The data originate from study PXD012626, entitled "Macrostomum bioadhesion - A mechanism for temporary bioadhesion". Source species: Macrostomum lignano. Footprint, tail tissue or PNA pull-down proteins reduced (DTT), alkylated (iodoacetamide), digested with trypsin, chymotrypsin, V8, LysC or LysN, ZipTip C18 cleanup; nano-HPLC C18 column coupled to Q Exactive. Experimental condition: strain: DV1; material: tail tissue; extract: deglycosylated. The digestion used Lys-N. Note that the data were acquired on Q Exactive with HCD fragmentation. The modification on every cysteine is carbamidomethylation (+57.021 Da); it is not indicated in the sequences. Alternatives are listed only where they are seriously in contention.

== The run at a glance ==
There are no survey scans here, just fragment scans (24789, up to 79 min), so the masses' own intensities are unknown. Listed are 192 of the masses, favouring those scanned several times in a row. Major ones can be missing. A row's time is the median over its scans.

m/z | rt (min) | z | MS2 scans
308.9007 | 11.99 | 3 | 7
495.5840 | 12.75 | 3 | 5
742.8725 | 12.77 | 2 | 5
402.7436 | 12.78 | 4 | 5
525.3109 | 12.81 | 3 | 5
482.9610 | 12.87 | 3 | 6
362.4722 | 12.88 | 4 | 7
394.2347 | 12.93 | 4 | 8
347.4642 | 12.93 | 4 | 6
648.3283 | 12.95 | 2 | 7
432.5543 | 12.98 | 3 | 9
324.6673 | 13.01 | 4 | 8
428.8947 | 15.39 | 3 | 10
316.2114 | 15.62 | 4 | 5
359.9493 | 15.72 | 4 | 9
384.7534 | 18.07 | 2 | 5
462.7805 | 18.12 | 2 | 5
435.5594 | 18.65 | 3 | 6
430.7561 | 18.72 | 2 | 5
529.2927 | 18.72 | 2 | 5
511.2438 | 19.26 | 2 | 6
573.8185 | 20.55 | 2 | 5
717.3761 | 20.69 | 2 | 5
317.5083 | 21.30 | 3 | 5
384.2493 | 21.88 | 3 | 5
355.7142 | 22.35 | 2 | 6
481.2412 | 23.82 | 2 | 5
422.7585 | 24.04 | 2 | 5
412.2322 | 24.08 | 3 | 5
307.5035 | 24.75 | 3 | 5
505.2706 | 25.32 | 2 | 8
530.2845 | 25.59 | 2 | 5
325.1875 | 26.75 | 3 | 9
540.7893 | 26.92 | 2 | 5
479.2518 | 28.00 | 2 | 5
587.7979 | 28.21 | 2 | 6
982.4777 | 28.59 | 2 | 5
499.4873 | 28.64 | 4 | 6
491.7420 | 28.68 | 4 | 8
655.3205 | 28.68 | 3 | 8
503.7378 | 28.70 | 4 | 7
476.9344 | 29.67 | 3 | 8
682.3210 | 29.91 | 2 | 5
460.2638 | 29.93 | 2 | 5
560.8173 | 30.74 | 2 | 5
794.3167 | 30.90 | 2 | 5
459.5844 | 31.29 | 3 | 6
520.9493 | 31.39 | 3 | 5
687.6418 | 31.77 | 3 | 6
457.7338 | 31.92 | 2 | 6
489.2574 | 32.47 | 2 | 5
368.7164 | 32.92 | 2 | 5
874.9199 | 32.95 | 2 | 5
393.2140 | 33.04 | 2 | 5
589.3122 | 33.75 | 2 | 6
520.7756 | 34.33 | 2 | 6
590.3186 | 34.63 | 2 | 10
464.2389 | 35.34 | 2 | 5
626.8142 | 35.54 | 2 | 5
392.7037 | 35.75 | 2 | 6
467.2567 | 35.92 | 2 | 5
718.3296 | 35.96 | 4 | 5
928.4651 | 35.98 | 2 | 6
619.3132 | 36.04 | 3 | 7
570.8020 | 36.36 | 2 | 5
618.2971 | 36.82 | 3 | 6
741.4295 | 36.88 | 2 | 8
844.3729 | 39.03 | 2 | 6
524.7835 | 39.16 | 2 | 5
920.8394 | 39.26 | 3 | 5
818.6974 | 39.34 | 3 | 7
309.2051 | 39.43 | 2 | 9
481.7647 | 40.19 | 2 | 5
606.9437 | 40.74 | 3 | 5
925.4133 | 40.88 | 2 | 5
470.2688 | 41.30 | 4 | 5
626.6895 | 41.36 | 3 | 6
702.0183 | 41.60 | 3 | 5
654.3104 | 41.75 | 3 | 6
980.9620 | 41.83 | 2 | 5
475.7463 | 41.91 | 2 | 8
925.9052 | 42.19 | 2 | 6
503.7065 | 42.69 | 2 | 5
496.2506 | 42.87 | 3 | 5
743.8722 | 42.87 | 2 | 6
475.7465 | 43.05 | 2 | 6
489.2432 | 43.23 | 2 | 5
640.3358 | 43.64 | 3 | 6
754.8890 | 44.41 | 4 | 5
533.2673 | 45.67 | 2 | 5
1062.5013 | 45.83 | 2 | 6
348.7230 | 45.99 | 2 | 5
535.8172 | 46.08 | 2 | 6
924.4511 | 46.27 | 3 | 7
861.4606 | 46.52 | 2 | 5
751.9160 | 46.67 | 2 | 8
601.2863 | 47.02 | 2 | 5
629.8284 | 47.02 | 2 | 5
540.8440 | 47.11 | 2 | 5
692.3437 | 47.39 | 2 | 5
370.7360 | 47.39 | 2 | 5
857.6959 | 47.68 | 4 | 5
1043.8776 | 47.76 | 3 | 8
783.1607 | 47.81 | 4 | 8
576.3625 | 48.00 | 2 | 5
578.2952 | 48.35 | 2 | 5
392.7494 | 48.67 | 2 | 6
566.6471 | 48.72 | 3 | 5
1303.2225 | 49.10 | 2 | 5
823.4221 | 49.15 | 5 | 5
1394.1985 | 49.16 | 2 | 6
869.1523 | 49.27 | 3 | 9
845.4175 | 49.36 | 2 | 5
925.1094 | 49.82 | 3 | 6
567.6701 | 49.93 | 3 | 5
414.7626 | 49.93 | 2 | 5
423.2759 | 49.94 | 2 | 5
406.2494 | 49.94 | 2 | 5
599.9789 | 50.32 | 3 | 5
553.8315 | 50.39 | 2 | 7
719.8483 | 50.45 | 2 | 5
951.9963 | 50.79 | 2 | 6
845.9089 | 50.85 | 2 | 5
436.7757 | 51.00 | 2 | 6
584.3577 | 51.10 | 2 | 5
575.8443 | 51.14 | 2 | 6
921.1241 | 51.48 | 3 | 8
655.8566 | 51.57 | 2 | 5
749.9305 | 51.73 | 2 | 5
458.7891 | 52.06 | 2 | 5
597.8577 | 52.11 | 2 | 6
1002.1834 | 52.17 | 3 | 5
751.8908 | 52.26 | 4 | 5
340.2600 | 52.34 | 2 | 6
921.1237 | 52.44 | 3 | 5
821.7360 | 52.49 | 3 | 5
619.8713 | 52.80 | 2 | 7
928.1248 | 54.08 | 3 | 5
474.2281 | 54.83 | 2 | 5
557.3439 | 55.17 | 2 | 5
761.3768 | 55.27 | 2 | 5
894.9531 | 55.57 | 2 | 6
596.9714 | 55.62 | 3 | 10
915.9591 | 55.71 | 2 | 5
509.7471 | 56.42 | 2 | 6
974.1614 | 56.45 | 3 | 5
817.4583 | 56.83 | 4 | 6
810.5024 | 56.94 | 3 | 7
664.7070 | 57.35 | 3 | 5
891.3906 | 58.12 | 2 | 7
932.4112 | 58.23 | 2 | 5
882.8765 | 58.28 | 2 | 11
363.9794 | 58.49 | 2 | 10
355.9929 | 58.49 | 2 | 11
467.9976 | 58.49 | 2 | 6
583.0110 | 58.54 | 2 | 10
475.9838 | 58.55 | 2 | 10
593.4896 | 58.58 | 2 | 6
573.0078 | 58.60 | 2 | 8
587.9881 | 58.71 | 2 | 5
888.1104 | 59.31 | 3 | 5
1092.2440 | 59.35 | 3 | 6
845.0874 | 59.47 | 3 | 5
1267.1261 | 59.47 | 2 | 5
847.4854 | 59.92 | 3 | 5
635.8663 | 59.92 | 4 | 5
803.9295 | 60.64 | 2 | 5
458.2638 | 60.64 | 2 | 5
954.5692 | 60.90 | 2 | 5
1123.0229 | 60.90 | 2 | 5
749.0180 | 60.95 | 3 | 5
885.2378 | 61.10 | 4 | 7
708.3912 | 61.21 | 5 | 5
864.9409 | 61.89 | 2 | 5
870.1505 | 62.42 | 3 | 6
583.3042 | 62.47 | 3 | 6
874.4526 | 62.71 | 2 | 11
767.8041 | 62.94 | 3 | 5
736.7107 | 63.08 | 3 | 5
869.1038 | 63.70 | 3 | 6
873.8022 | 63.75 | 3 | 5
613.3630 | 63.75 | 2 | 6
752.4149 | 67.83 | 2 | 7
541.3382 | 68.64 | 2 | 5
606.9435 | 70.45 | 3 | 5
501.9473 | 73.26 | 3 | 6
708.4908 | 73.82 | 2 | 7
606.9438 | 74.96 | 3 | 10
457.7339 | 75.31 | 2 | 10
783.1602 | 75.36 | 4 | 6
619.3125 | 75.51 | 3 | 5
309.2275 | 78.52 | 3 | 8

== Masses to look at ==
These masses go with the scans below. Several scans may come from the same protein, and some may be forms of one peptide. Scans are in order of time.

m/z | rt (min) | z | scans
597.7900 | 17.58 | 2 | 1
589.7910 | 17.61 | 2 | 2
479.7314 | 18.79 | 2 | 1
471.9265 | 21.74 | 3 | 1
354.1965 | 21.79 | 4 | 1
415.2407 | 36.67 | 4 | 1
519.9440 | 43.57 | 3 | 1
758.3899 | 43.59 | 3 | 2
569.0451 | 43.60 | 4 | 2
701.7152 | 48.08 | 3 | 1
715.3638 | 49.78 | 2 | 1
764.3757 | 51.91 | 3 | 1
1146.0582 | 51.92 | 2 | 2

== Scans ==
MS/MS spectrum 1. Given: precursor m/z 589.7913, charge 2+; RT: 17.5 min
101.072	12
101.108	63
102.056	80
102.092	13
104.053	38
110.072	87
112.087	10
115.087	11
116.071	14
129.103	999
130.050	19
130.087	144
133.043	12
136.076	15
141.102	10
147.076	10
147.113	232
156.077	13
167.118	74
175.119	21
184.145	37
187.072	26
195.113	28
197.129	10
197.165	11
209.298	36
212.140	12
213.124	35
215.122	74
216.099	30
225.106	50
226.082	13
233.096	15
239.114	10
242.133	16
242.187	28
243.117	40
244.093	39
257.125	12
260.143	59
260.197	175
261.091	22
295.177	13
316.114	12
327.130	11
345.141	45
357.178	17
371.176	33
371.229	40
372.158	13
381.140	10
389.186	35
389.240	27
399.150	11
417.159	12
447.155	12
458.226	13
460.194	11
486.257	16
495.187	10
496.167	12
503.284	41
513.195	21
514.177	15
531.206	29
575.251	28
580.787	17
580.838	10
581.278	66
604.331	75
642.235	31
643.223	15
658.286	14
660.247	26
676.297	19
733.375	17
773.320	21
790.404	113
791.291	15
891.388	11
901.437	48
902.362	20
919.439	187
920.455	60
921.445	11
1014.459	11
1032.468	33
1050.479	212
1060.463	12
ID: KMEGETNELK
Match confidence: near certain, 99%
Not ruled out: none close
Source protein: Myosin heavy chain (BOX15_Mlig030327g1, A0A267EE99)
What each peak is:
m/z 147.113: y1
m/z 260.197: y2
m/z 389.240: y3
m/z 503.284: y4
m/z 604.331: y5
m/z 733.375: y6
m/z 919.439: y8
m/z 1050.479: y9
m/z 260.143: b2
m/z 389.186: b3
m/z 575.251: b5
m/z 676.297: b6
m/z 460.194: b8++
m/z 1032.468: b9
m/z 129.103: y1-H2O
m/z 130.087: y1-NH3
m/z 242.187: y2-H2O
m/z 371.229: y3-H2O
m/z 486.257: y4-NH3
m/z 242.133: b2-H2O
m/z 243.117: b2-NH3
m/z 371.176: b3-H2O
m/z 372.158: b3-NH3
m/z 658.286: b6-H2O
m/z 773.320: b7-NH3
m/z 902.362: b8-NH3
m/z 1014.459: b9-H2O
m/z 101.108: a1
m/z 580.787: prec-H2O++
m/z 581.278: prec-NH3++
m/z 187.072: EG internal
m/z 216.099: TN internal
m/z 226.082: NE-H2O internal
m/z 233.096: ME-CO internal
m/z 244.093: NE internal
m/z 261.091: ME internal
m/z 316.114: EGE internal
m/z 327.130: ETN-H2O internal
m/z 345.141: ETN internal
m/z 357.178: NEL internal
m/z 417.159: EGET internal
m/z 447.155: MEGE internal
m/z 458.226: TNEL internal
m/z 102.056: E immonium
m/z 104.053: M immonium

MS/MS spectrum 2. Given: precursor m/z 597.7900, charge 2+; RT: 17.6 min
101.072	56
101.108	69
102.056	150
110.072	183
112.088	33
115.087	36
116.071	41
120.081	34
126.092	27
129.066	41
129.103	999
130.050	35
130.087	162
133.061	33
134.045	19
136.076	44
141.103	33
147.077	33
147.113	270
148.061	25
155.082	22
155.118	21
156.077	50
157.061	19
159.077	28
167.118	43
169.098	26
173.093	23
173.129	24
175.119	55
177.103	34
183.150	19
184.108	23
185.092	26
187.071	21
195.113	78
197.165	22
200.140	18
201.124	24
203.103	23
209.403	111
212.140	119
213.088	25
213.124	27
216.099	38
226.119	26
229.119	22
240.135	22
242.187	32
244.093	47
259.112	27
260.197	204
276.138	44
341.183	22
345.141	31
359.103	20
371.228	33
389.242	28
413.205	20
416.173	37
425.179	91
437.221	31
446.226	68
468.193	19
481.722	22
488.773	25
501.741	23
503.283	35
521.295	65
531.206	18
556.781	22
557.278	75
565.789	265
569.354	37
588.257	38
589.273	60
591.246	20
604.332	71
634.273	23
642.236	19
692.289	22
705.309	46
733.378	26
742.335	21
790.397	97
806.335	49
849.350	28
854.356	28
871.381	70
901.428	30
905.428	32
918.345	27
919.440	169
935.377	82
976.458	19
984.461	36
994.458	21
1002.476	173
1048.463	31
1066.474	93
Against scan 1, the neutral mass is about 16.00 Da heavier. Recurring here: that scan's y1, y2, y3, y4, y5, y6 and y8. Moved by the same mass, divided by the ion's charge: scan 1's b2 to 276.138, b5 to 591.246, b6 to 692.289, b8++ to 468.193, b9 to 1048.463.
ID: KM[+15.9949]EGETNELK
Match confidence: near certain, 99%
Not ruled out: none close
Source protein: Myosin heavy chain (BOX15_Mlig030327g1, A0A267EE99)
What each peak is:
m/z 147.113: y1
m/z 260.197: y2
m/z 389.242: y3
m/z 503.283: y4
m/z 604.332: y5
m/z 733.378: y6
m/z 790.397: y7
m/z 919.440: y8
m/z 1066.474: y9
m/z 276.138: b2
m/z 591.246: b5
m/z 692.289: b6
m/z 806.335: b7
m/z 935.377: b8
m/z 468.193: b8++
m/z 1048.463: b9
m/z 129.103: y1-H2O
m/z 130.087: y1-NH3
m/z 242.187: y2-H2O
m/z 371.228: y3-H2O
m/z 901.428: y8-H2O
m/z 1002.476: y9-CH4SO
m/z 212.140: b2-CH4SO
m/z 259.112: b2-NH3
m/z 341.183: b3-CH4SO
m/z 742.335: b7-CH4SO
m/z 871.381: b8-CH4SO
m/z 918.345: b8-NH3
m/z 984.461: b9-CH4SO
m/z 101.108: a1
m/z 565.789: prec-CH4SO++
m/z 589.273: prec-NH3++
m/z 345.141: ETN internal
m/z 102.056: E immonium

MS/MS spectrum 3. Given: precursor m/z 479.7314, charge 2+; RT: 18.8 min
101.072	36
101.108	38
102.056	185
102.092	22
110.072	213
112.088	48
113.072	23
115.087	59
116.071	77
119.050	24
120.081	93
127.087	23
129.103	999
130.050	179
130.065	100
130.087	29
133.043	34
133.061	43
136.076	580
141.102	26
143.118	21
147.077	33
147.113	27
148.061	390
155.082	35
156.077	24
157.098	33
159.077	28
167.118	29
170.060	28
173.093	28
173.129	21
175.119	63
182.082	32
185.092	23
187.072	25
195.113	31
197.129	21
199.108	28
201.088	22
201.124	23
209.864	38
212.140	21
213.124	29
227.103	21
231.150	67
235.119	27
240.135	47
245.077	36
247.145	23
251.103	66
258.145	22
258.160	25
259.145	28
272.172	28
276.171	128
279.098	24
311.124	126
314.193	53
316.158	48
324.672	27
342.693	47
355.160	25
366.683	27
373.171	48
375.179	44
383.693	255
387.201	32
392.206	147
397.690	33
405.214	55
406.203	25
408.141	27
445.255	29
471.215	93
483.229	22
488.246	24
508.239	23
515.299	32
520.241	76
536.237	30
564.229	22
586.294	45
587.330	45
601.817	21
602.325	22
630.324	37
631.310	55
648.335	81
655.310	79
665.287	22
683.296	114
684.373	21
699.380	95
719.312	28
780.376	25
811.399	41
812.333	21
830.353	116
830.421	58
ID: KFKEDYE
Match confidence: very likely, 90%
Not ruled out: KFEKDYE, long shot, 5%
The order of two neighbouring residues is in doubt.
Source protein: Myosin heavy chain (BOX15_Mlig030327g1, A0A267EE99)
What each peak is, taking the likeliest candidate:
m/z 148.061: y1
m/z 311.124: y2
m/z 683.296: y5
m/z 830.353: y6
m/z 276.171: b2
m/z 648.335: b5
m/z 324.672: b5++
m/z 811.399: b6
m/z 406.203: b6++
m/z 130.050: y1-H2O
m/z 408.141: y3-H2O
m/z 258.160: b2-H2O
m/z 259.145: b2-NH3
m/z 515.299: b4-H2O
m/z 630.324: b5-H2O
m/z 631.310: b5-NH3
m/z 316.158: b5-NH3++
m/z 397.690: b6-NH3++
m/z 101.108: a1
m/z 471.215: prec-NH3++
m/z 355.160: KED-H2O internal
m/z 373.171: KED internal
m/z 387.201: FKE-H2O internal
m/z 405.214: FKE internal
m/z 520.241: FKED internal
m/z 536.237: KEDY internal
m/z 102.056: E immonium
m/z 120.081: F immonium
m/z 136.076: Y immonium

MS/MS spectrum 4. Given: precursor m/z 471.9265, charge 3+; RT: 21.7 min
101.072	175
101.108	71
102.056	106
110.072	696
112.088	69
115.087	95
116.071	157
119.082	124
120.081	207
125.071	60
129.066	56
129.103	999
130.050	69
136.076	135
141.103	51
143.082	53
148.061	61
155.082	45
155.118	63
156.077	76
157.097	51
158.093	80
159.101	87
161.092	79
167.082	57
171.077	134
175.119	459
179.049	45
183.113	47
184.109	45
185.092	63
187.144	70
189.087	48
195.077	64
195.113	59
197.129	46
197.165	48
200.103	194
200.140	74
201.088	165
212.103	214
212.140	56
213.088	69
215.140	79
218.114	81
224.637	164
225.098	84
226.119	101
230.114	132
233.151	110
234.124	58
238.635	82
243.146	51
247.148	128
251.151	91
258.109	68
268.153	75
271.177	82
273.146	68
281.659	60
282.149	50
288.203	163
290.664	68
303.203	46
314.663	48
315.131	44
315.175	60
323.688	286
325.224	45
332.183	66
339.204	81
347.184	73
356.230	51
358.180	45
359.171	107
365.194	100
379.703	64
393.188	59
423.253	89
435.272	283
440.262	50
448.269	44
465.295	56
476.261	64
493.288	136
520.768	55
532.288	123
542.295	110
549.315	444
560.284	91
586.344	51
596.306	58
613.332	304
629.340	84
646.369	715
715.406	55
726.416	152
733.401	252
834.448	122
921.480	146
ID: KNLHSTSPNFIR
Match confidence: near certain, 99%
Not ruled out: none close
Source protein: Myosin heavy chain (BOX15_Mlig030327g1, A0A267EE99)
What each peak is:
m/z 175.119: y1
m/z 288.203: y2
m/z 435.272: y3
m/z 549.315: y4
m/z 646.369: y5
m/z 323.688: y5++
m/z 733.401: y6
m/z 834.448: y7
m/z 921.480: y8
m/z 243.146: b2
m/z 356.230: b3
m/z 493.288: b4
m/z 247.148: b4++
m/z 290.664: b5++
m/z 158.093: y1-NH3
m/z 271.177: y2-NH3
m/z 532.288: y4-NH3
m/z 629.340: y5-NH3
m/z 315.175: y5-NH3++
m/z 520.768: y9-H2O++
m/z 226.119: b2-NH3
m/z 339.204: b3-NH3
m/z 476.261: b4-NH3
m/z 238.635: b4-NH3++
m/z 281.659: b5-H2O++
m/z 282.149: b5-NH3++
m/z 332.183: b6-H2O++
m/z 101.108: a1
m/z 465.295: a4
m/z 157.097: SP-CO internal
m/z 161.092: ST-CO internal
m/z 167.082: SP-H2O internal
m/z 171.077: ST-H2O internal
m/z 184.109: PN-CO internal
m/z 185.092: SP internal
m/z 189.087: ST internal
m/z 212.103: PN internal
m/z 225.098: HS internal
m/z 251.151: LH internal
m/z 359.171: PNF internal
m/z 365.194: NLH internal
m/z 110.072: H immonium
m/z 112.088: R-NH3 immonium
m/z 120.081: F immonium

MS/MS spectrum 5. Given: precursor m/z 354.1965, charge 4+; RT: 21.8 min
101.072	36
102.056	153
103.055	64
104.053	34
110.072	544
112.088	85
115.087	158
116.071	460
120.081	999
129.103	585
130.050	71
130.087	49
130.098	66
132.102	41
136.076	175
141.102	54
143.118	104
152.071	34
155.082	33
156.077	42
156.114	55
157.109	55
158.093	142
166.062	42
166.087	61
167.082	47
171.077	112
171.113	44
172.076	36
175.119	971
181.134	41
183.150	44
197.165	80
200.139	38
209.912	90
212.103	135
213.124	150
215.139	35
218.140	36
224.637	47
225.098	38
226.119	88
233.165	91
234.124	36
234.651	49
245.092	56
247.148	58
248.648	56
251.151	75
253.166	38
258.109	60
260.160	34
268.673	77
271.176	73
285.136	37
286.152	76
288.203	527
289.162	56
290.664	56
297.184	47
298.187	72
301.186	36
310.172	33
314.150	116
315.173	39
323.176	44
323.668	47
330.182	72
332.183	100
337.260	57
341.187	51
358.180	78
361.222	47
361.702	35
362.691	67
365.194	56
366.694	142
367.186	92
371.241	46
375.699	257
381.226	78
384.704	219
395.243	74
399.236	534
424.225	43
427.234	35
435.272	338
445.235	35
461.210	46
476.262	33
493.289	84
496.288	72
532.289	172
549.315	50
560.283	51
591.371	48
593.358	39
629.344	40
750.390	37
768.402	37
Same neutral mass as scan 4, in a different charge state and at about the same time. The peaks in common include that scan's b4, b4++, b5++, y1, y2, y3 and y4.
ID: KNLHSTSPNFIR
Match confidence: near certain, 99%
Not ruled out: none close
Source protein: Myosin heavy chain (BOX15_Mlig030327g1, A0A267EE99)
What each peak is:
m/z 175.119: y1
m/z 288.203: y2
m/z 435.272: y3
m/z 218.140: y3++
m/z 549.315: y4
m/z 493.289: b4
m/z 247.148: b4++
m/z 290.664: b5++
m/z 341.187: b6++
m/z 768.402: b7
m/z 384.704: b7++
m/z 157.109: y1-H2O
m/z 158.093: y1-NH3
m/z 271.176: y2-NH3
m/z 532.289: y4-NH3
m/z 629.344: y5-NH3
m/z 315.173: y5-NH3++
m/z 226.119: b2-NH3
m/z 476.262: b4-NH3
m/z 332.183: b6-H2O++
m/z 750.390: b7-H2O
m/z 375.699: b7-H2O++
m/z 424.225: b8-H2O++
m/z 212.103: PN internal
m/z 225.098: HS internal
m/z 251.151: LH internal
m/z 365.194: NLH internal
m/z 110.072: H immonium
m/z 112.088: R-NH3 immonium
m/z 120.081: F immonium

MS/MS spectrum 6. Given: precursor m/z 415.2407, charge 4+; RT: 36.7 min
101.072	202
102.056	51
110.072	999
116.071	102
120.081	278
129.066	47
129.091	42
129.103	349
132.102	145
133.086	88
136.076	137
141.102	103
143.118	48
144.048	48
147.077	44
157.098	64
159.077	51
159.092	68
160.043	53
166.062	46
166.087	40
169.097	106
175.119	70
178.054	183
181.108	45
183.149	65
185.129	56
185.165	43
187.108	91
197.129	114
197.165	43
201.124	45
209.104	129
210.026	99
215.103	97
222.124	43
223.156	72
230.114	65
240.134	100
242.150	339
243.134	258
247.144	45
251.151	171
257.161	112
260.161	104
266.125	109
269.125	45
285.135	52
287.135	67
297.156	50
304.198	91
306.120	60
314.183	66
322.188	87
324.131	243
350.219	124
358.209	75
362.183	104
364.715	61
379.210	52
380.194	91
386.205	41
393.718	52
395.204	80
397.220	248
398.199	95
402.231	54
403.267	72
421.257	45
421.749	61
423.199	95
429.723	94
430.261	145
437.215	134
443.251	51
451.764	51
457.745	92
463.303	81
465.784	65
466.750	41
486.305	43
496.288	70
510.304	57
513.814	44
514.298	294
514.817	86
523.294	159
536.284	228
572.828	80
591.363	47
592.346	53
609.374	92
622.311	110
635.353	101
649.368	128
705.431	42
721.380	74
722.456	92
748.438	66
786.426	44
ID: KQTGVVDAHLVLHQL
Match confidence: near certain, 99%
Not ruled out: none close
Source protein: Myosin heavy chain (BOX15_Mlig030327g1, A0A267EE99)
What each peak is:
m/z 132.102: y1
m/z 260.161: y2
m/z 397.220: y3
m/z 510.304: y4
m/z 609.374: y5
m/z 722.456: y6
m/z 430.261: y7++
m/z 465.784: y8++
m/z 523.294: y9++
m/z 572.828: y10++
m/z 257.161: b2
m/z 358.209: b3
m/z 514.298: b5
m/z 242.150: y2-H2O
m/z 243.134: y2-NH3
m/z 379.210: y3-H2O
m/z 380.194: y3-NH3
m/z 247.144: y4-NH3++
m/z 592.346: y5-NH3
m/z 705.431: y6-NH3
m/z 421.749: y7-NH3++
m/z 240.134: b2-NH3
m/z 496.288: b5-H2O
m/z 486.305: a5
m/z 269.125: QTG-H2O internal
m/z 287.135: QTG internal
m/z 322.188: AHL internal
m/z 324.131: DAH internal
m/z 350.219: HLV internal
m/z 386.205: QTGV internal
m/z 421.257: AHLV internal
m/z 423.199: VDAH internal
m/z 437.215: DAHL internal
m/z 463.303: HLVL internal
m/z 101.072: Q immonium
m/z 110.072: H immonium

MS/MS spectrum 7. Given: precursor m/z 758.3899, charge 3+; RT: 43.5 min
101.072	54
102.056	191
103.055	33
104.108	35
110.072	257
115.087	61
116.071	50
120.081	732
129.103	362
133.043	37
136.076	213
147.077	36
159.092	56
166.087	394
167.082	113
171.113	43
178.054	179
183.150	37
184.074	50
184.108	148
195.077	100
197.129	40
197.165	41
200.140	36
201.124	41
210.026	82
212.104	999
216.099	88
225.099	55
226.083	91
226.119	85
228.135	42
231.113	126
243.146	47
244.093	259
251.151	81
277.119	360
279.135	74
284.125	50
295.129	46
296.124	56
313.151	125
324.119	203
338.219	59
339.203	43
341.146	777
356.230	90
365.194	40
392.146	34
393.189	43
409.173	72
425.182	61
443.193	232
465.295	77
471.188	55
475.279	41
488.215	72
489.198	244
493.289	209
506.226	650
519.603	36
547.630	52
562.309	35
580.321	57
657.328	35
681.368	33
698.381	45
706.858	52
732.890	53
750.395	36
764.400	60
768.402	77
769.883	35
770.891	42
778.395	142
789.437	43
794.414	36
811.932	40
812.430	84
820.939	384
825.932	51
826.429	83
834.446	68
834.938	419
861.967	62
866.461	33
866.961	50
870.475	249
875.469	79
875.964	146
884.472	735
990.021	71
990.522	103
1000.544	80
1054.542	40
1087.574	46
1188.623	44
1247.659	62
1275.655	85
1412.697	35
Against scan 4, this peptide measures about 859.39 Da heavier. Recurring here: that scan's b2, b3 and b4.
ID: KNLHSTSPNFIRCIVPNEF
Match confidence: near certain, 99%
Not ruled out: none close
Source protein: Myosin heavy chain (BOX15_Mlig030327g1, A0A267EE99)
What each peak is:
m/z 166.087: y1
m/z 295.129: y2
m/z 409.173: y3
m/z 506.226: y4
m/z 243.146: b2
m/z 356.230: b3
m/z 493.289: b4
m/z 580.321: b5
m/z 681.368: b6
m/z 768.402: b7
m/z 698.381: b12++
m/z 778.395: b13++
m/z 834.938: b14++
m/z 884.472: b15++
m/z 990.021: b17++
m/z 1054.542: b18++
m/z 277.119: y2-H2O
m/z 392.146: y3-NH3
m/z 488.215: y4-H2O
m/z 489.198: y4-NH3
m/z 226.119: b2-NH3
m/z 338.219: b3-H2O
m/z 339.203: b3-NH3
m/z 475.279: b4-H2O
m/z 562.309: b5-H2O
m/z 750.395: b7-H2O
m/z 769.883: b13-NH3++
m/z 825.932: b14-H2O++
m/z 826.429: b14-NH3++
m/z 875.469: b15-H2O++
m/z 875.964: b15-NH3++
m/z 465.295: a4
m/z 184.108: PN-CO internal
m/z 197.129: VP internal
m/z 200.140: NL-CO internal
m/z 212.104: PN internal
m/z 216.099: NE-CO internal
m/z 225.099: HS internal
m/z 226.083: NE-H2O internal
m/z 228.135: NL internal
m/z 244.093: NE internal
m/z 251.151: LH internal
m/z 341.146: PNE internal
m/z 365.194: NLH internal
m/z 102.056: E immonium
m/z 110.072: H immonium
m/z 120.081: F immonium
m/z 133.043: C(cam) immonium
m/z 990.522: b17++ M+1

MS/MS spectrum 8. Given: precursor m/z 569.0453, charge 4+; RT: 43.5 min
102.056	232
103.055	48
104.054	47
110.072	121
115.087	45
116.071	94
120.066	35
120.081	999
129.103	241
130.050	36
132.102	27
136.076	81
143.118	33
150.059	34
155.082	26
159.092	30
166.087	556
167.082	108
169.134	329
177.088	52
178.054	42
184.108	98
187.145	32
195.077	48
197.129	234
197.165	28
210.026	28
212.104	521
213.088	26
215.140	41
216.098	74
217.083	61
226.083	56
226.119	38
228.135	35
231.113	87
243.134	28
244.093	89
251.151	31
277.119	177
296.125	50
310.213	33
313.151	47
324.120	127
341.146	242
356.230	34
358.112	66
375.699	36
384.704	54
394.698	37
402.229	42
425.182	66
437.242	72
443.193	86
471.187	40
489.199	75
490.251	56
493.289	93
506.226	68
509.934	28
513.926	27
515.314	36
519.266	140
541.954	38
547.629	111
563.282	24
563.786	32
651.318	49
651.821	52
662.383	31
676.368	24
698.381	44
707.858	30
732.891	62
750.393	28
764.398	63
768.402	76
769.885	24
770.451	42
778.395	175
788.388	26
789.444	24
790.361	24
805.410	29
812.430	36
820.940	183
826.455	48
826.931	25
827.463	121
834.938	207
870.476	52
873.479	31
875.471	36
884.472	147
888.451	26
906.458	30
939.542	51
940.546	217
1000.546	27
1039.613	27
The same neutral mass as scan 7, at another charge and at about the same time. The peaks in common include that scan's b4, b7, b12++, b13++, b14++, b15++, y1 and y4.
ID: KNLHSTSPNFIRCIVPNEF
Match confidence: near certain, 99%
Not ruled out: none close
Source protein: Myosin heavy chain (BOX15_Mlig030327g1, A0A267EE99)
What each peak is:
m/z 166.087: y1
m/z 506.226: y4
m/z 356.230: b3
m/z 493.289: b4
m/z 768.402: b7
m/z 384.704: b7++
m/z 490.251: b9++
m/z 563.786: b10++
m/z 698.381: b12++
m/z 778.395: b13++
m/z 519.266: b13+++
m/z 834.938: b14++
m/z 884.472: b15++
m/z 277.119: y2-H2O
m/z 489.199: y4-NH3
m/z 788.388: y13-NH3++
m/z 226.119: b2-NH3
m/z 750.393: b7-H2O
m/z 375.699: b7-H2O++
m/z 769.885: b13-NH3++
m/z 875.471: b15-H2O++
m/z 310.213: IVP internal
m/z 341.146: PNE internal
m/z 102.056: E immonium
m/z 110.072: H immonium
m/z 120.081: F immonium

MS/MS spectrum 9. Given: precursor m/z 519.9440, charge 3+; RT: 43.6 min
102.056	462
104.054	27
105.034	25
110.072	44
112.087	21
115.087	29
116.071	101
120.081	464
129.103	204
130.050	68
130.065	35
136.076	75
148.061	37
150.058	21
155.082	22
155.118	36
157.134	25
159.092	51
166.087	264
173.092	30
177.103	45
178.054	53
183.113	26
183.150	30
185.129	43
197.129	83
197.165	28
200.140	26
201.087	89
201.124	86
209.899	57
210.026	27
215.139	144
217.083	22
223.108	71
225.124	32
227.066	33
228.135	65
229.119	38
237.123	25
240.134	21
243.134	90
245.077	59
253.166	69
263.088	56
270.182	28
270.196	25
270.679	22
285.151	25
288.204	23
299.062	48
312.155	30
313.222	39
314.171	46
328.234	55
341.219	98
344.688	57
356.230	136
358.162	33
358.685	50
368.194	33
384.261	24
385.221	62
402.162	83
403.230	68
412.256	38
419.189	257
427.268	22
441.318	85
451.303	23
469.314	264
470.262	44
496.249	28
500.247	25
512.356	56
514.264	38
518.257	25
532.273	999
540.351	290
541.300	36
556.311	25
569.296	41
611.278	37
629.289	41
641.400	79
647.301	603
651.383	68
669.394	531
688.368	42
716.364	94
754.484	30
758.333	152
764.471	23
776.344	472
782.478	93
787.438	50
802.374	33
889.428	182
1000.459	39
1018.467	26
ID: KAGVLAELEDIRDE
Match confidence: near certain, 99%
Not ruled out: none close
Source protein: Myosin heavy chain (BOX15_Mlig030327g1, A0A267EE99)
What each peak is:
m/z 148.061: y1
m/z 263.088: y2
m/z 419.189: y3
m/z 532.273: y4
m/z 647.301: y5
m/z 776.344: y6
m/z 889.428: y7
m/z 1018.467: y8
m/z 200.140: b2
m/z 356.230: b4
m/z 469.314: b5
m/z 540.351: b6
m/z 270.679: b6++
m/z 669.394: b7
m/z 782.478: b8
m/z 130.050: y1-H2O
m/z 245.077: y2-H2O
m/z 402.162: y3-NH3
m/z 629.289: y5-H2O
m/z 758.333: y6-H2O
m/z 1000.459: y8-H2O
m/z 183.113: b2-NH3
m/z 240.134: b3-NH3
m/z 451.303: b5-H2O
m/z 651.383: b7-H2O
m/z 764.471: b8-H2O
m/z 328.234: a4
m/z 441.318: a5
m/z 512.356: a6
m/z 641.400: a7
m/z 754.484: a8
m/z 514.264: prec-NH3+++
m/z 157.134: LA-CO internal
m/z 173.092: AE-CO internal
m/z 185.129: LA internal
m/z 201.087: AE internal
m/z 201.124: DI-CO internal
m/z 215.139: EL-CO internal
m/z 225.124: EL-H2O internal
m/z 228.135: AGV internal
m/z 229.119: DI internal
m/z 243.134: EL internal
m/z 270.182: GVL internal
m/z 314.171: LAE internal
m/z 341.219: AGVL internal
m/z 358.162: LED internal
m/z 385.221: DIR internal
m/z 500.247: DIRD internal
m/z 102.056: E immonium
m/z 112.087: R-NH3 immonium

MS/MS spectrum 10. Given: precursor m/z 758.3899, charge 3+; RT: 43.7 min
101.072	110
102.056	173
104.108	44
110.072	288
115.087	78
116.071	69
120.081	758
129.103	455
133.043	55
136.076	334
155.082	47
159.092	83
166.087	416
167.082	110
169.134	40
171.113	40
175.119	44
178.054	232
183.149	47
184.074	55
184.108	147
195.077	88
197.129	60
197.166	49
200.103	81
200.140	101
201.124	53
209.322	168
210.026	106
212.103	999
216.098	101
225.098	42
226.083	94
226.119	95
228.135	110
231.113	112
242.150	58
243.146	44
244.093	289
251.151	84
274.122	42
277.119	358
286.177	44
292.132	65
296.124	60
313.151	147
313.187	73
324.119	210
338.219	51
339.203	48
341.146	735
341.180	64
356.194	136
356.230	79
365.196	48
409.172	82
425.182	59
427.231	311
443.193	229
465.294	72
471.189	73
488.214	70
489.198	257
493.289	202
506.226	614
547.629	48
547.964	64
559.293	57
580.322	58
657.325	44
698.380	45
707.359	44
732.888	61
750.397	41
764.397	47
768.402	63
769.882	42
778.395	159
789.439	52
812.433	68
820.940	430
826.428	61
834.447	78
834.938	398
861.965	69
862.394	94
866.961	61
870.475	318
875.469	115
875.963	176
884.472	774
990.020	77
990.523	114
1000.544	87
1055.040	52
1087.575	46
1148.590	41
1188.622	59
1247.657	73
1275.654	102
The same precursor as scan 7 and at about the same time. The peaks in common include that scan's b12++, b13++, b14++, b15++, b17++, y1, y3 and y4.
ID: KNLHSTSPNFIRCIVPNEF
Match confidence: near certain, 99%
Not ruled out: none close
Source protein: Myosin heavy chain (BOX15_Mlig030327g1, A0A267EE99)
What each peak is:
m/z 166.087: y1
m/z 409.172: y3
m/z 506.226: y4
m/z 243.146: b2
m/z 356.230: b3
m/z 493.289: b4
m/z 580.322: b5
m/z 768.402: b7
m/z 698.380: b12++
m/z 778.395: b13++
m/z 834.938: b14++
m/z 884.472: b15++
m/z 990.020: b17++
m/z 277.119: y2-H2O
m/z 488.214: y4-H2O
m/z 489.198: y4-NH3
m/z 226.119: b2-NH3
m/z 338.219: b3-H2O
m/z 339.203: b3-NH3
m/z 750.397: b7-H2O
m/z 769.882: b13-NH3++
m/z 826.428: b14-NH3++
m/z 875.469: b15-H2O++
m/z 875.963: b15-NH3++
m/z 465.294: a4
m/z 341.146: PNE internal
m/z 365.196: NLH internal
m/z 102.056: E immonium
m/z 110.072: H immonium
m/z 120.081: F immonium
m/z 133.043: C(cam) immonium
m/z 990.523: b17++ M+1

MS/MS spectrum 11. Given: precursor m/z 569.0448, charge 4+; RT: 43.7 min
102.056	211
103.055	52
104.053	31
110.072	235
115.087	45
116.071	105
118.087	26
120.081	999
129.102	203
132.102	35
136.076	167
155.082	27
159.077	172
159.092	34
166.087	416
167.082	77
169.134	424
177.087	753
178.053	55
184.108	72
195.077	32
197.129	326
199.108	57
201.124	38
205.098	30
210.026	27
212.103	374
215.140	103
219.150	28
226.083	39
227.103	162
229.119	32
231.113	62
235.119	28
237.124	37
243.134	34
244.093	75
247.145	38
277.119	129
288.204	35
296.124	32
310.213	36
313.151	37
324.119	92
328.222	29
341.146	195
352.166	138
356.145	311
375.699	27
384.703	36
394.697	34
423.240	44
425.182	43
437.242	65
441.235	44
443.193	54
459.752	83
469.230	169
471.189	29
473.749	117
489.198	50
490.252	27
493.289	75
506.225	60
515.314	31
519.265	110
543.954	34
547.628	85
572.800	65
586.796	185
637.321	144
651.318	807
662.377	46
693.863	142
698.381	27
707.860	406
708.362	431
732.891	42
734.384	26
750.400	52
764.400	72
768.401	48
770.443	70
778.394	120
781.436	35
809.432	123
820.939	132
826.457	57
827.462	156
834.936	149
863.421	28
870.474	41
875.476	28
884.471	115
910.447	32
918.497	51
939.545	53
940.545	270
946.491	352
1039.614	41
The same precursor as scan 8 and at about the same time. The peaks in common include that scan's b9++, b12++, b13++, b13+++, b14++, b15++, y1 and y4.
ID: KNLHSTSPNFIRCIVPNEF
Match confidence: very likely, 90%
Not ruled out: none close
Source protein: Myosin heavy chain (BOX15_Mlig030327g1, A0A267EE99)
What each peak is:
m/z 166.087: y1
m/z 506.225: y4
m/z 493.289: b4
m/z 247.145: b4++
m/z 768.401: b7
m/z 384.703: b7++
m/z 490.252: b9++
m/z 698.381: b12++
m/z 778.394: b13++
m/z 519.265: b13+++
m/z 834.936: b14++
m/z 884.471: b15++
m/z 277.119: y2-H2O
m/z 489.198: y4-NH3
m/z 375.699: b7-H2O++
m/z 310.213: IVP internal
m/z 341.146: PNE internal
m/z 102.056: E immonium
m/z 110.072: H immonium
m/z 120.081: F immonium

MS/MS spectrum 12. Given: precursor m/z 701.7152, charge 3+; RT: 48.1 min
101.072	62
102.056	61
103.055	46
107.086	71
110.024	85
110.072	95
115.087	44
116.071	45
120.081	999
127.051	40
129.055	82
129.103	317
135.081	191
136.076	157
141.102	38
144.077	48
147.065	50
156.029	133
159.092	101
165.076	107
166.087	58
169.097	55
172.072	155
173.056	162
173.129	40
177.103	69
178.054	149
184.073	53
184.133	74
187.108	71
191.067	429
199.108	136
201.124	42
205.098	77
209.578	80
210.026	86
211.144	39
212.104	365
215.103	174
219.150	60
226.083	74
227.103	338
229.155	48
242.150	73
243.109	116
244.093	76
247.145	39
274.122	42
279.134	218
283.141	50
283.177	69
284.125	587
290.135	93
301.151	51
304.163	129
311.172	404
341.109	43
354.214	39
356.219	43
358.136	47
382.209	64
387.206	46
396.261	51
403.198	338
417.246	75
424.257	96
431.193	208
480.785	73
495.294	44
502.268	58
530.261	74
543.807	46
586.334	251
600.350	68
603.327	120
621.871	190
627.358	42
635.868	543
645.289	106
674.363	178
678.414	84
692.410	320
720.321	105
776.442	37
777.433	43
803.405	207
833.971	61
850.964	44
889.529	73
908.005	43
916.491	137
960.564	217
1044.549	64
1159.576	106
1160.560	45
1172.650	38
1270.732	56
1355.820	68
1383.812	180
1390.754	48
ID: KQRYSILAPNVIPEGFVDG
Match confidence: near certain, 99%
Not ruled out: none close
Source protein: Myosin heavy chain (BOX15_Mlig030327g1, A0A267EE99)
What each peak is:
m/z 191.067: y2
m/z 290.135: y3
m/z 720.321: y7
m/z 776.442: b6
m/z 889.529: b7
m/z 960.564: b8
m/z 480.785: b8++
m/z 586.334: b10++
m/z 1270.732: b11
m/z 635.868: b11++
m/z 1383.812: b12
m/z 692.410: b12++
m/z 833.971: b15++
m/z 173.056: y2-H2O
m/z 627.358: b11-NH3++
m/z 1355.820: a12
m/z 283.141: APN internal
m/z 284.125: PEG internal
m/z 311.172: PNV internal
m/z 382.209: APNV internal
m/z 424.257: PNVI internal
m/z 431.193: PEGF internal
m/z 530.261: PEGFV internal
m/z 645.289: PEGFVD internal
m/z 101.072: Q immonium
m/z 102.056: E immonium
m/z 120.081: F immonium
m/z 136.076: Y immonium

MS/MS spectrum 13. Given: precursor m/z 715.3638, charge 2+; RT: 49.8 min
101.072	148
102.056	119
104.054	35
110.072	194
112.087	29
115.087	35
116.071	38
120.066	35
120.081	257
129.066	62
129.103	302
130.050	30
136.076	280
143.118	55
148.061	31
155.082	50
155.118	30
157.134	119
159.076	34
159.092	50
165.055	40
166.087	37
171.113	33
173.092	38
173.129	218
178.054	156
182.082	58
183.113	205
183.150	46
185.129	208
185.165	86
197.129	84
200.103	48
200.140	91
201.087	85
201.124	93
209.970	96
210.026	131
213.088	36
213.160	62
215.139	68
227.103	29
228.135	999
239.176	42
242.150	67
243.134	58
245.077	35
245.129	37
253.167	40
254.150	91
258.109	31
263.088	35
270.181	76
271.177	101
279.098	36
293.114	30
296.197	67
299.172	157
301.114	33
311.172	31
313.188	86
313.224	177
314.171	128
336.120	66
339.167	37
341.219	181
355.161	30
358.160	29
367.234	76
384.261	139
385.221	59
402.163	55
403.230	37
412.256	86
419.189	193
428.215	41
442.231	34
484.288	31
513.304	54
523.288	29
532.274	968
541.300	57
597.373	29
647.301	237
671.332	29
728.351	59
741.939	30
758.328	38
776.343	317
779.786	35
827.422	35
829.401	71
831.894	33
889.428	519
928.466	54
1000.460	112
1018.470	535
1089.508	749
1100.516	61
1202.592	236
Against scan 9, the neutral mass is about 128.10 Da lighter. Recurring here: that scan's y1, y2, y3, y4, y5, y6, y7 and y8. Shifted by that mass: that scan's b4 to 228.135 (b3 here), b5 to 341.219 (b4 here), b6 to 412.256 (b5 here), b7 to 541.300 (b6 here).
ID: AGVLAELEDIRDE
Match confidence: near certain, 99%
Not ruled out: none close
Source protein: Myosin heavy chain (BOX15_Mlig030327g1, A0A267EE99)
What each peak is:
m/z 148.061: y1
m/z 263.088: y2
m/z 419.189: y3
m/z 532.274: y4
m/z 647.301: y5
m/z 776.343: y6
m/z 889.428: y7
m/z 1018.470: y8
m/z 1089.508: y9
m/z 1202.592: y10
m/z 129.066: b2
m/z 228.135: b3
m/z 341.219: b4
m/z 412.256: b5
m/z 541.300: b6
m/z 130.050: y1-H2O
m/z 245.077: y2-H2O
m/z 402.163: y3-NH3
m/z 758.328: y6-H2O
m/z 1000.460: y8-H2O
m/z 671.332: y12-NH3++
m/z 523.288: b6-H2O
m/z 101.072: a2
m/z 200.140: a3
m/z 313.224: a4
m/z 384.261: a5
m/z 513.304: a6
m/z 157.134: LA-CO internal
m/z 173.092: AE-CO internal
m/z 185.129: LA internal
m/z 185.165: VL-CO internal
m/z 201.087: AE internal
m/z 213.160: VL internal
m/z 215.139: EL-CO internal
m/z 243.134: EL internal
m/z 270.181: GVL internal
m/z 314.171: LAE internal
m/z 358.160: LED internal
m/z 385.221: DIR internal
m/z 102.056: E immonium
m/z 112.087: R-NH3 immonium

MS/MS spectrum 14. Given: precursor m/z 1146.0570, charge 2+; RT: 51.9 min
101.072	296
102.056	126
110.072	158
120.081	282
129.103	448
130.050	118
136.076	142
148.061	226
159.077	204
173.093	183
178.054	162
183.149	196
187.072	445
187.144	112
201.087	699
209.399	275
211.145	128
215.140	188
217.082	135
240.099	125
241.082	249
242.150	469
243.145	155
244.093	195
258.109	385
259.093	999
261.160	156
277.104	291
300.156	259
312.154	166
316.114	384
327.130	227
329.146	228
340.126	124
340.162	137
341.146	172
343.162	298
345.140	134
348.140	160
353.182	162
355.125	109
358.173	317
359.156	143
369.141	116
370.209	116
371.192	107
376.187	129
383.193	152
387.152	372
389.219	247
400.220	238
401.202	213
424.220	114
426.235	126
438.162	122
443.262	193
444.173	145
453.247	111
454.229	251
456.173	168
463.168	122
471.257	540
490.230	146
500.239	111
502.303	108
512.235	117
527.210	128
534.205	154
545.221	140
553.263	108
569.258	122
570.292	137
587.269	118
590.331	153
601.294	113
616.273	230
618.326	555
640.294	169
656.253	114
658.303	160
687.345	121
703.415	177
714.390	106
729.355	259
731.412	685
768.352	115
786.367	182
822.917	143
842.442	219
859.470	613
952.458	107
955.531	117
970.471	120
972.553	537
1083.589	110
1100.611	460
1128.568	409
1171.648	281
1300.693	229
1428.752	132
ID: KNDIFLQLQAEQDTLADAEE
Match confidence: near certain, 99%
Not ruled out: none close
Source protein: Myosin heavy chain (BOX15_Mlig030327g1, A0A267EE99)
What each peak is:
m/z 148.061: y1
m/z 277.104: y2
m/z 348.140: y3
m/z 463.168: y4
m/z 534.205: y5
m/z 243.145: b2
m/z 358.173: b3
m/z 471.257: b4
m/z 618.326: b5
m/z 731.412: b6
m/z 859.470: b7
m/z 972.553: b8
m/z 1100.611: b9
m/z 1171.648: b10
m/z 1300.693: b11
m/z 1428.752: b12
m/z 822.917: b14++
m/z 130.050: y1-H2O
m/z 259.093: y2-H2O
m/z 340.162: b3-H2O
m/z 341.146: b3-NH3
m/z 453.247: b4-H2O
m/z 454.229: b4-NH3
m/z 601.294: b5-NH3
m/z 714.390: b6-NH3
m/z 842.442: b7-NH3
m/z 955.531: b8-NH3
m/z 1083.589: b9-NH3
m/z 443.262: a4
m/z 590.331: a5
m/z 703.415: a6
m/z 258.109: ADA internal
m/z 300.156: LAD internal
m/z 316.114: DAE internal
m/z 327.130: QDT-H2O internal
m/z 329.146: QAE internal
m/z 343.162: NDI internal
m/z 345.140: QDT internal
m/z 370.209: QLQ internal
m/z 371.192: LADA internal
m/z 376.187: DIF internal
m/z 387.152: ADAE internal
m/z 389.219: FLQ internal
m/z 401.202: DTLA internal
m/z 444.173: AEQD internal
m/z 490.230: NDIF internal
m/z 502.303: IFLQ internal
m/z 101.072: Q immonium
m/z 102.056: E immonium
m/z 120.081: F immonium

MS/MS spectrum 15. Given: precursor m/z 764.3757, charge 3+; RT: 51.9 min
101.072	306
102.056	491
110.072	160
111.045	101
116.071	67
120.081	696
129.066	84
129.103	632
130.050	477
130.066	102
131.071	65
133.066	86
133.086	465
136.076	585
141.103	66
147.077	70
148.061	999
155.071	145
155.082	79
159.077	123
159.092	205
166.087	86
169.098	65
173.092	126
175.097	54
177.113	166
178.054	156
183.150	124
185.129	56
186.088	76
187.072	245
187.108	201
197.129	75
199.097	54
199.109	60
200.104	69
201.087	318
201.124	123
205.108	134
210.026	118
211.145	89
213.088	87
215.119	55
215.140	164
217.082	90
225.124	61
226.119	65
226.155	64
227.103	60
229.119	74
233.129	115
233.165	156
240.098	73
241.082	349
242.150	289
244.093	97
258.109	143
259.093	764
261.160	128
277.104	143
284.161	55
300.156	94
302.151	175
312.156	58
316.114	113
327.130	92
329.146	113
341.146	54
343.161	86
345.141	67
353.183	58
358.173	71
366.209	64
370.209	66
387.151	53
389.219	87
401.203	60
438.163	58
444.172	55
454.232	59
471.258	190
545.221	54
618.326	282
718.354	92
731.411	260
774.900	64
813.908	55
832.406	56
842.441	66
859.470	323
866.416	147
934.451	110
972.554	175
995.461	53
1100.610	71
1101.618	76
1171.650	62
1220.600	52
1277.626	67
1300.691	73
Same neutral mass as scan 14, at another charge and at about the same time. Recurring here: that scan's b6, b7, b8, b9, b10, b11, y1 and y2.
ID: KNDIFLQLQAEQDTLADAEE
Match confidence: near certain, 99%
Not ruled out: none close
Source protein: Myosin heavy chain (BOX15_Mlig030327g1, A0A267EE99)
What each peak is:
m/z 148.061: y1
m/z 277.104: y2
m/z 358.173: b3
m/z 471.258: b4
m/z 618.326: b5
m/z 731.411: b6
m/z 366.209: b6++
m/z 859.470: b7
m/z 972.554: b8
m/z 1100.610: b9
m/z 1171.650: b10
m/z 1300.691: b11
m/z 130.050: y1-H2O
m/z 259.093: y2-H2O
m/z 226.119: b2-NH3
m/z 341.146: b3-NH3
m/z 454.232: b4-NH3
m/z 842.441: b7-NH3
m/z 813.908: b14-H2O++
m/z 258.109: ADA internal
m/z 300.156: LAD internal
m/z 316.114: DAE internal
m/z 327.130: QDT-H2O internal
m/z 329.146: QAE internal
m/z 343.161: NDI internal
m/z 345.141: QDT internal
m/z 370.209: QLQ internal
m/z 387.151: ADAE internal
m/z 389.219: FLQ internal
m/z 401.203: DTLA internal
m/z 444.172: AEQD internal
m/z 101.072: Q immonium
m/z 102.056: E immonium
m/z 120.081: F immonium
m/z 1101.618: b9 M+1

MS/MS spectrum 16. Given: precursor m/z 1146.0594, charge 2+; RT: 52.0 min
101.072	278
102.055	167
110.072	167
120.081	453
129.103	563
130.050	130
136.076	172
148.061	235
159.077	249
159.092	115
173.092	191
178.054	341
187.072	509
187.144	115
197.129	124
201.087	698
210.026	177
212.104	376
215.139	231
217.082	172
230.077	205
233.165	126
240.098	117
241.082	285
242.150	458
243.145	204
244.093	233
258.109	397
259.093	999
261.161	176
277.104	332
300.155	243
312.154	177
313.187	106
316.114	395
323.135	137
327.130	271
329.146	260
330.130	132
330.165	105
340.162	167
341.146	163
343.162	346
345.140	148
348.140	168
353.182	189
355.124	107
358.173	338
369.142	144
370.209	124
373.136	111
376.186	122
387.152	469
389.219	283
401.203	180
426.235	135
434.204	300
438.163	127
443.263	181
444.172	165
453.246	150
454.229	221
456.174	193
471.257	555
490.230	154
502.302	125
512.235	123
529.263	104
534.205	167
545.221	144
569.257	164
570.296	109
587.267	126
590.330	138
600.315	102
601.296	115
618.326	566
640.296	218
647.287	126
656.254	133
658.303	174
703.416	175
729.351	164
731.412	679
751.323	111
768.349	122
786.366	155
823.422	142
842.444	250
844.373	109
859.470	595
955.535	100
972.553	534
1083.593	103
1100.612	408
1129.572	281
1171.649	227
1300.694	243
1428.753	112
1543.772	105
The same neutral mass as scan 15, at another charge and at about the same time. The peaks in common include scan 15's b6, b7, b8, b9, b10, b11, y1 and y2.
ID: KNDIFLQLQAEQDTLADAEE
Match confidence: near certain, 99%
Not ruled out: none close
Source protein: Myosin heavy chain (BOX15_Mlig030327g1, A0A267EE99)
What each peak is:
m/z 148.061: y1
m/z 277.104: y2
m/z 348.140: y3
m/z 534.205: y5
m/z 647.287: y6
m/z 243.145: b2
m/z 358.173: b3
m/z 471.257: b4
m/z 618.326: b5
m/z 731.412: b6
m/z 859.470: b7
m/z 972.553: b8
m/z 1100.612: b9
m/z 1171.649: b10
m/z 1300.694: b11
m/z 1428.753: b12
m/z 1543.772: b13
m/z 130.050: y1-H2O
m/z 259.093: y2-H2O
m/z 330.130: y3-H2O
m/z 340.162: b3-H2O
m/z 341.146: b3-NH3
m/z 453.246: b4-H2O
m/z 454.229: b4-NH3
m/z 600.315: b5-H2O
m/z 601.296: b5-NH3
m/z 842.444: b7-NH3
m/z 955.535: b8-NH3
m/z 1083.593: b9-NH3
m/z 443.263: a4
m/z 590.330: a5
m/z 703.416: a6
m/z 258.109: ADA internal
m/z 300.155: LAD internal
m/z 312.154: DTL-H2O internal
m/z 313.187: LQA internal
m/z 316.114: DAE internal
m/z 327.130: QDT-H2O internal
m/z 329.146: QAE internal
m/z 330.165: DTL internal
m/z 343.162: NDI internal
m/z 345.140: QDT internal
m/z 355.124: EQD-H2O internal
m/z 370.209: QLQ internal
m/z 373.136: EQD internal
m/z 376.186: DIF internal
m/z 387.152: ADAE internal
m/z 389.219: FLQ internal
m/z 401.203: DTLA internal
m/z 444.172: AEQD internal
m/z 490.230: NDIF internal
m/z 502.302: IFLQ internal
m/z 101.072: Q immonium
m/z 102.055: E immonium
m/z 120.081: F immonium

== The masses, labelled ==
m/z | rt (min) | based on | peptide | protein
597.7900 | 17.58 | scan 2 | KM[+15.9949]EGETNELK | Myosin heavy chain (A0A267EE99)
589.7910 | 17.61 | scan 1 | KMEGETNELK | Myosin heavy chain (A0A267EE99)
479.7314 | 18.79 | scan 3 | KFKEDYE | Myosin heavy chain (A0A267EE99)
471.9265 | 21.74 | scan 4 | KNLHSTSPNFIR | Myosin heavy chain (A0A267EE99)
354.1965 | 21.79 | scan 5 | KNLHSTSPNFIR | Myosin heavy chain (A0A267EE99)
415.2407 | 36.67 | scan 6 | KQTGVVDAHLVLHQL | Myosin heavy chain (A0A267EE99)
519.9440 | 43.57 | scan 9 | KAGVLAELEDIRDE | Myosin heavy chain (A0A267EE99)
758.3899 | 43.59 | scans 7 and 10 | KNLHSTSPNFIRCIVPNEF | Myosin heavy chain (A0A267EE99)
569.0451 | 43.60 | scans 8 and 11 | KNLHSTSPNFIRCIVPNEF | Myosin heavy chain (A0A267EE99)
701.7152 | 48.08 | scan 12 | KQRYSILAPNVIPEGFVDG | Myosin heavy chain (A0A267EE99)
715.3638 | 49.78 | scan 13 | AGVLAELEDIRDE | Myosin heavy chain (A0A267EE99)
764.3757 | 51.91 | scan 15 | KNDIFLQLQAEQDTLADAEE | Myosin heavy chain (A0A267EE99)
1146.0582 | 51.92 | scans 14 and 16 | KNDIFLQLQAEQDTLADAEE | Myosin heavy chain (A0A267EE99)

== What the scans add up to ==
- Scans 1, 2, 3, 4, 5, 6, 7, 8, 9, 10, 11, 12, 13, 14, 15 and 16: 9 peptides of Myosin heavy chain (BOX15_Mlig030327g1, A0A267EE99). These scans cover residues 658-691, 717-735, 763-776, 855-861, 881-900 and 939-948 of its 1943 residues.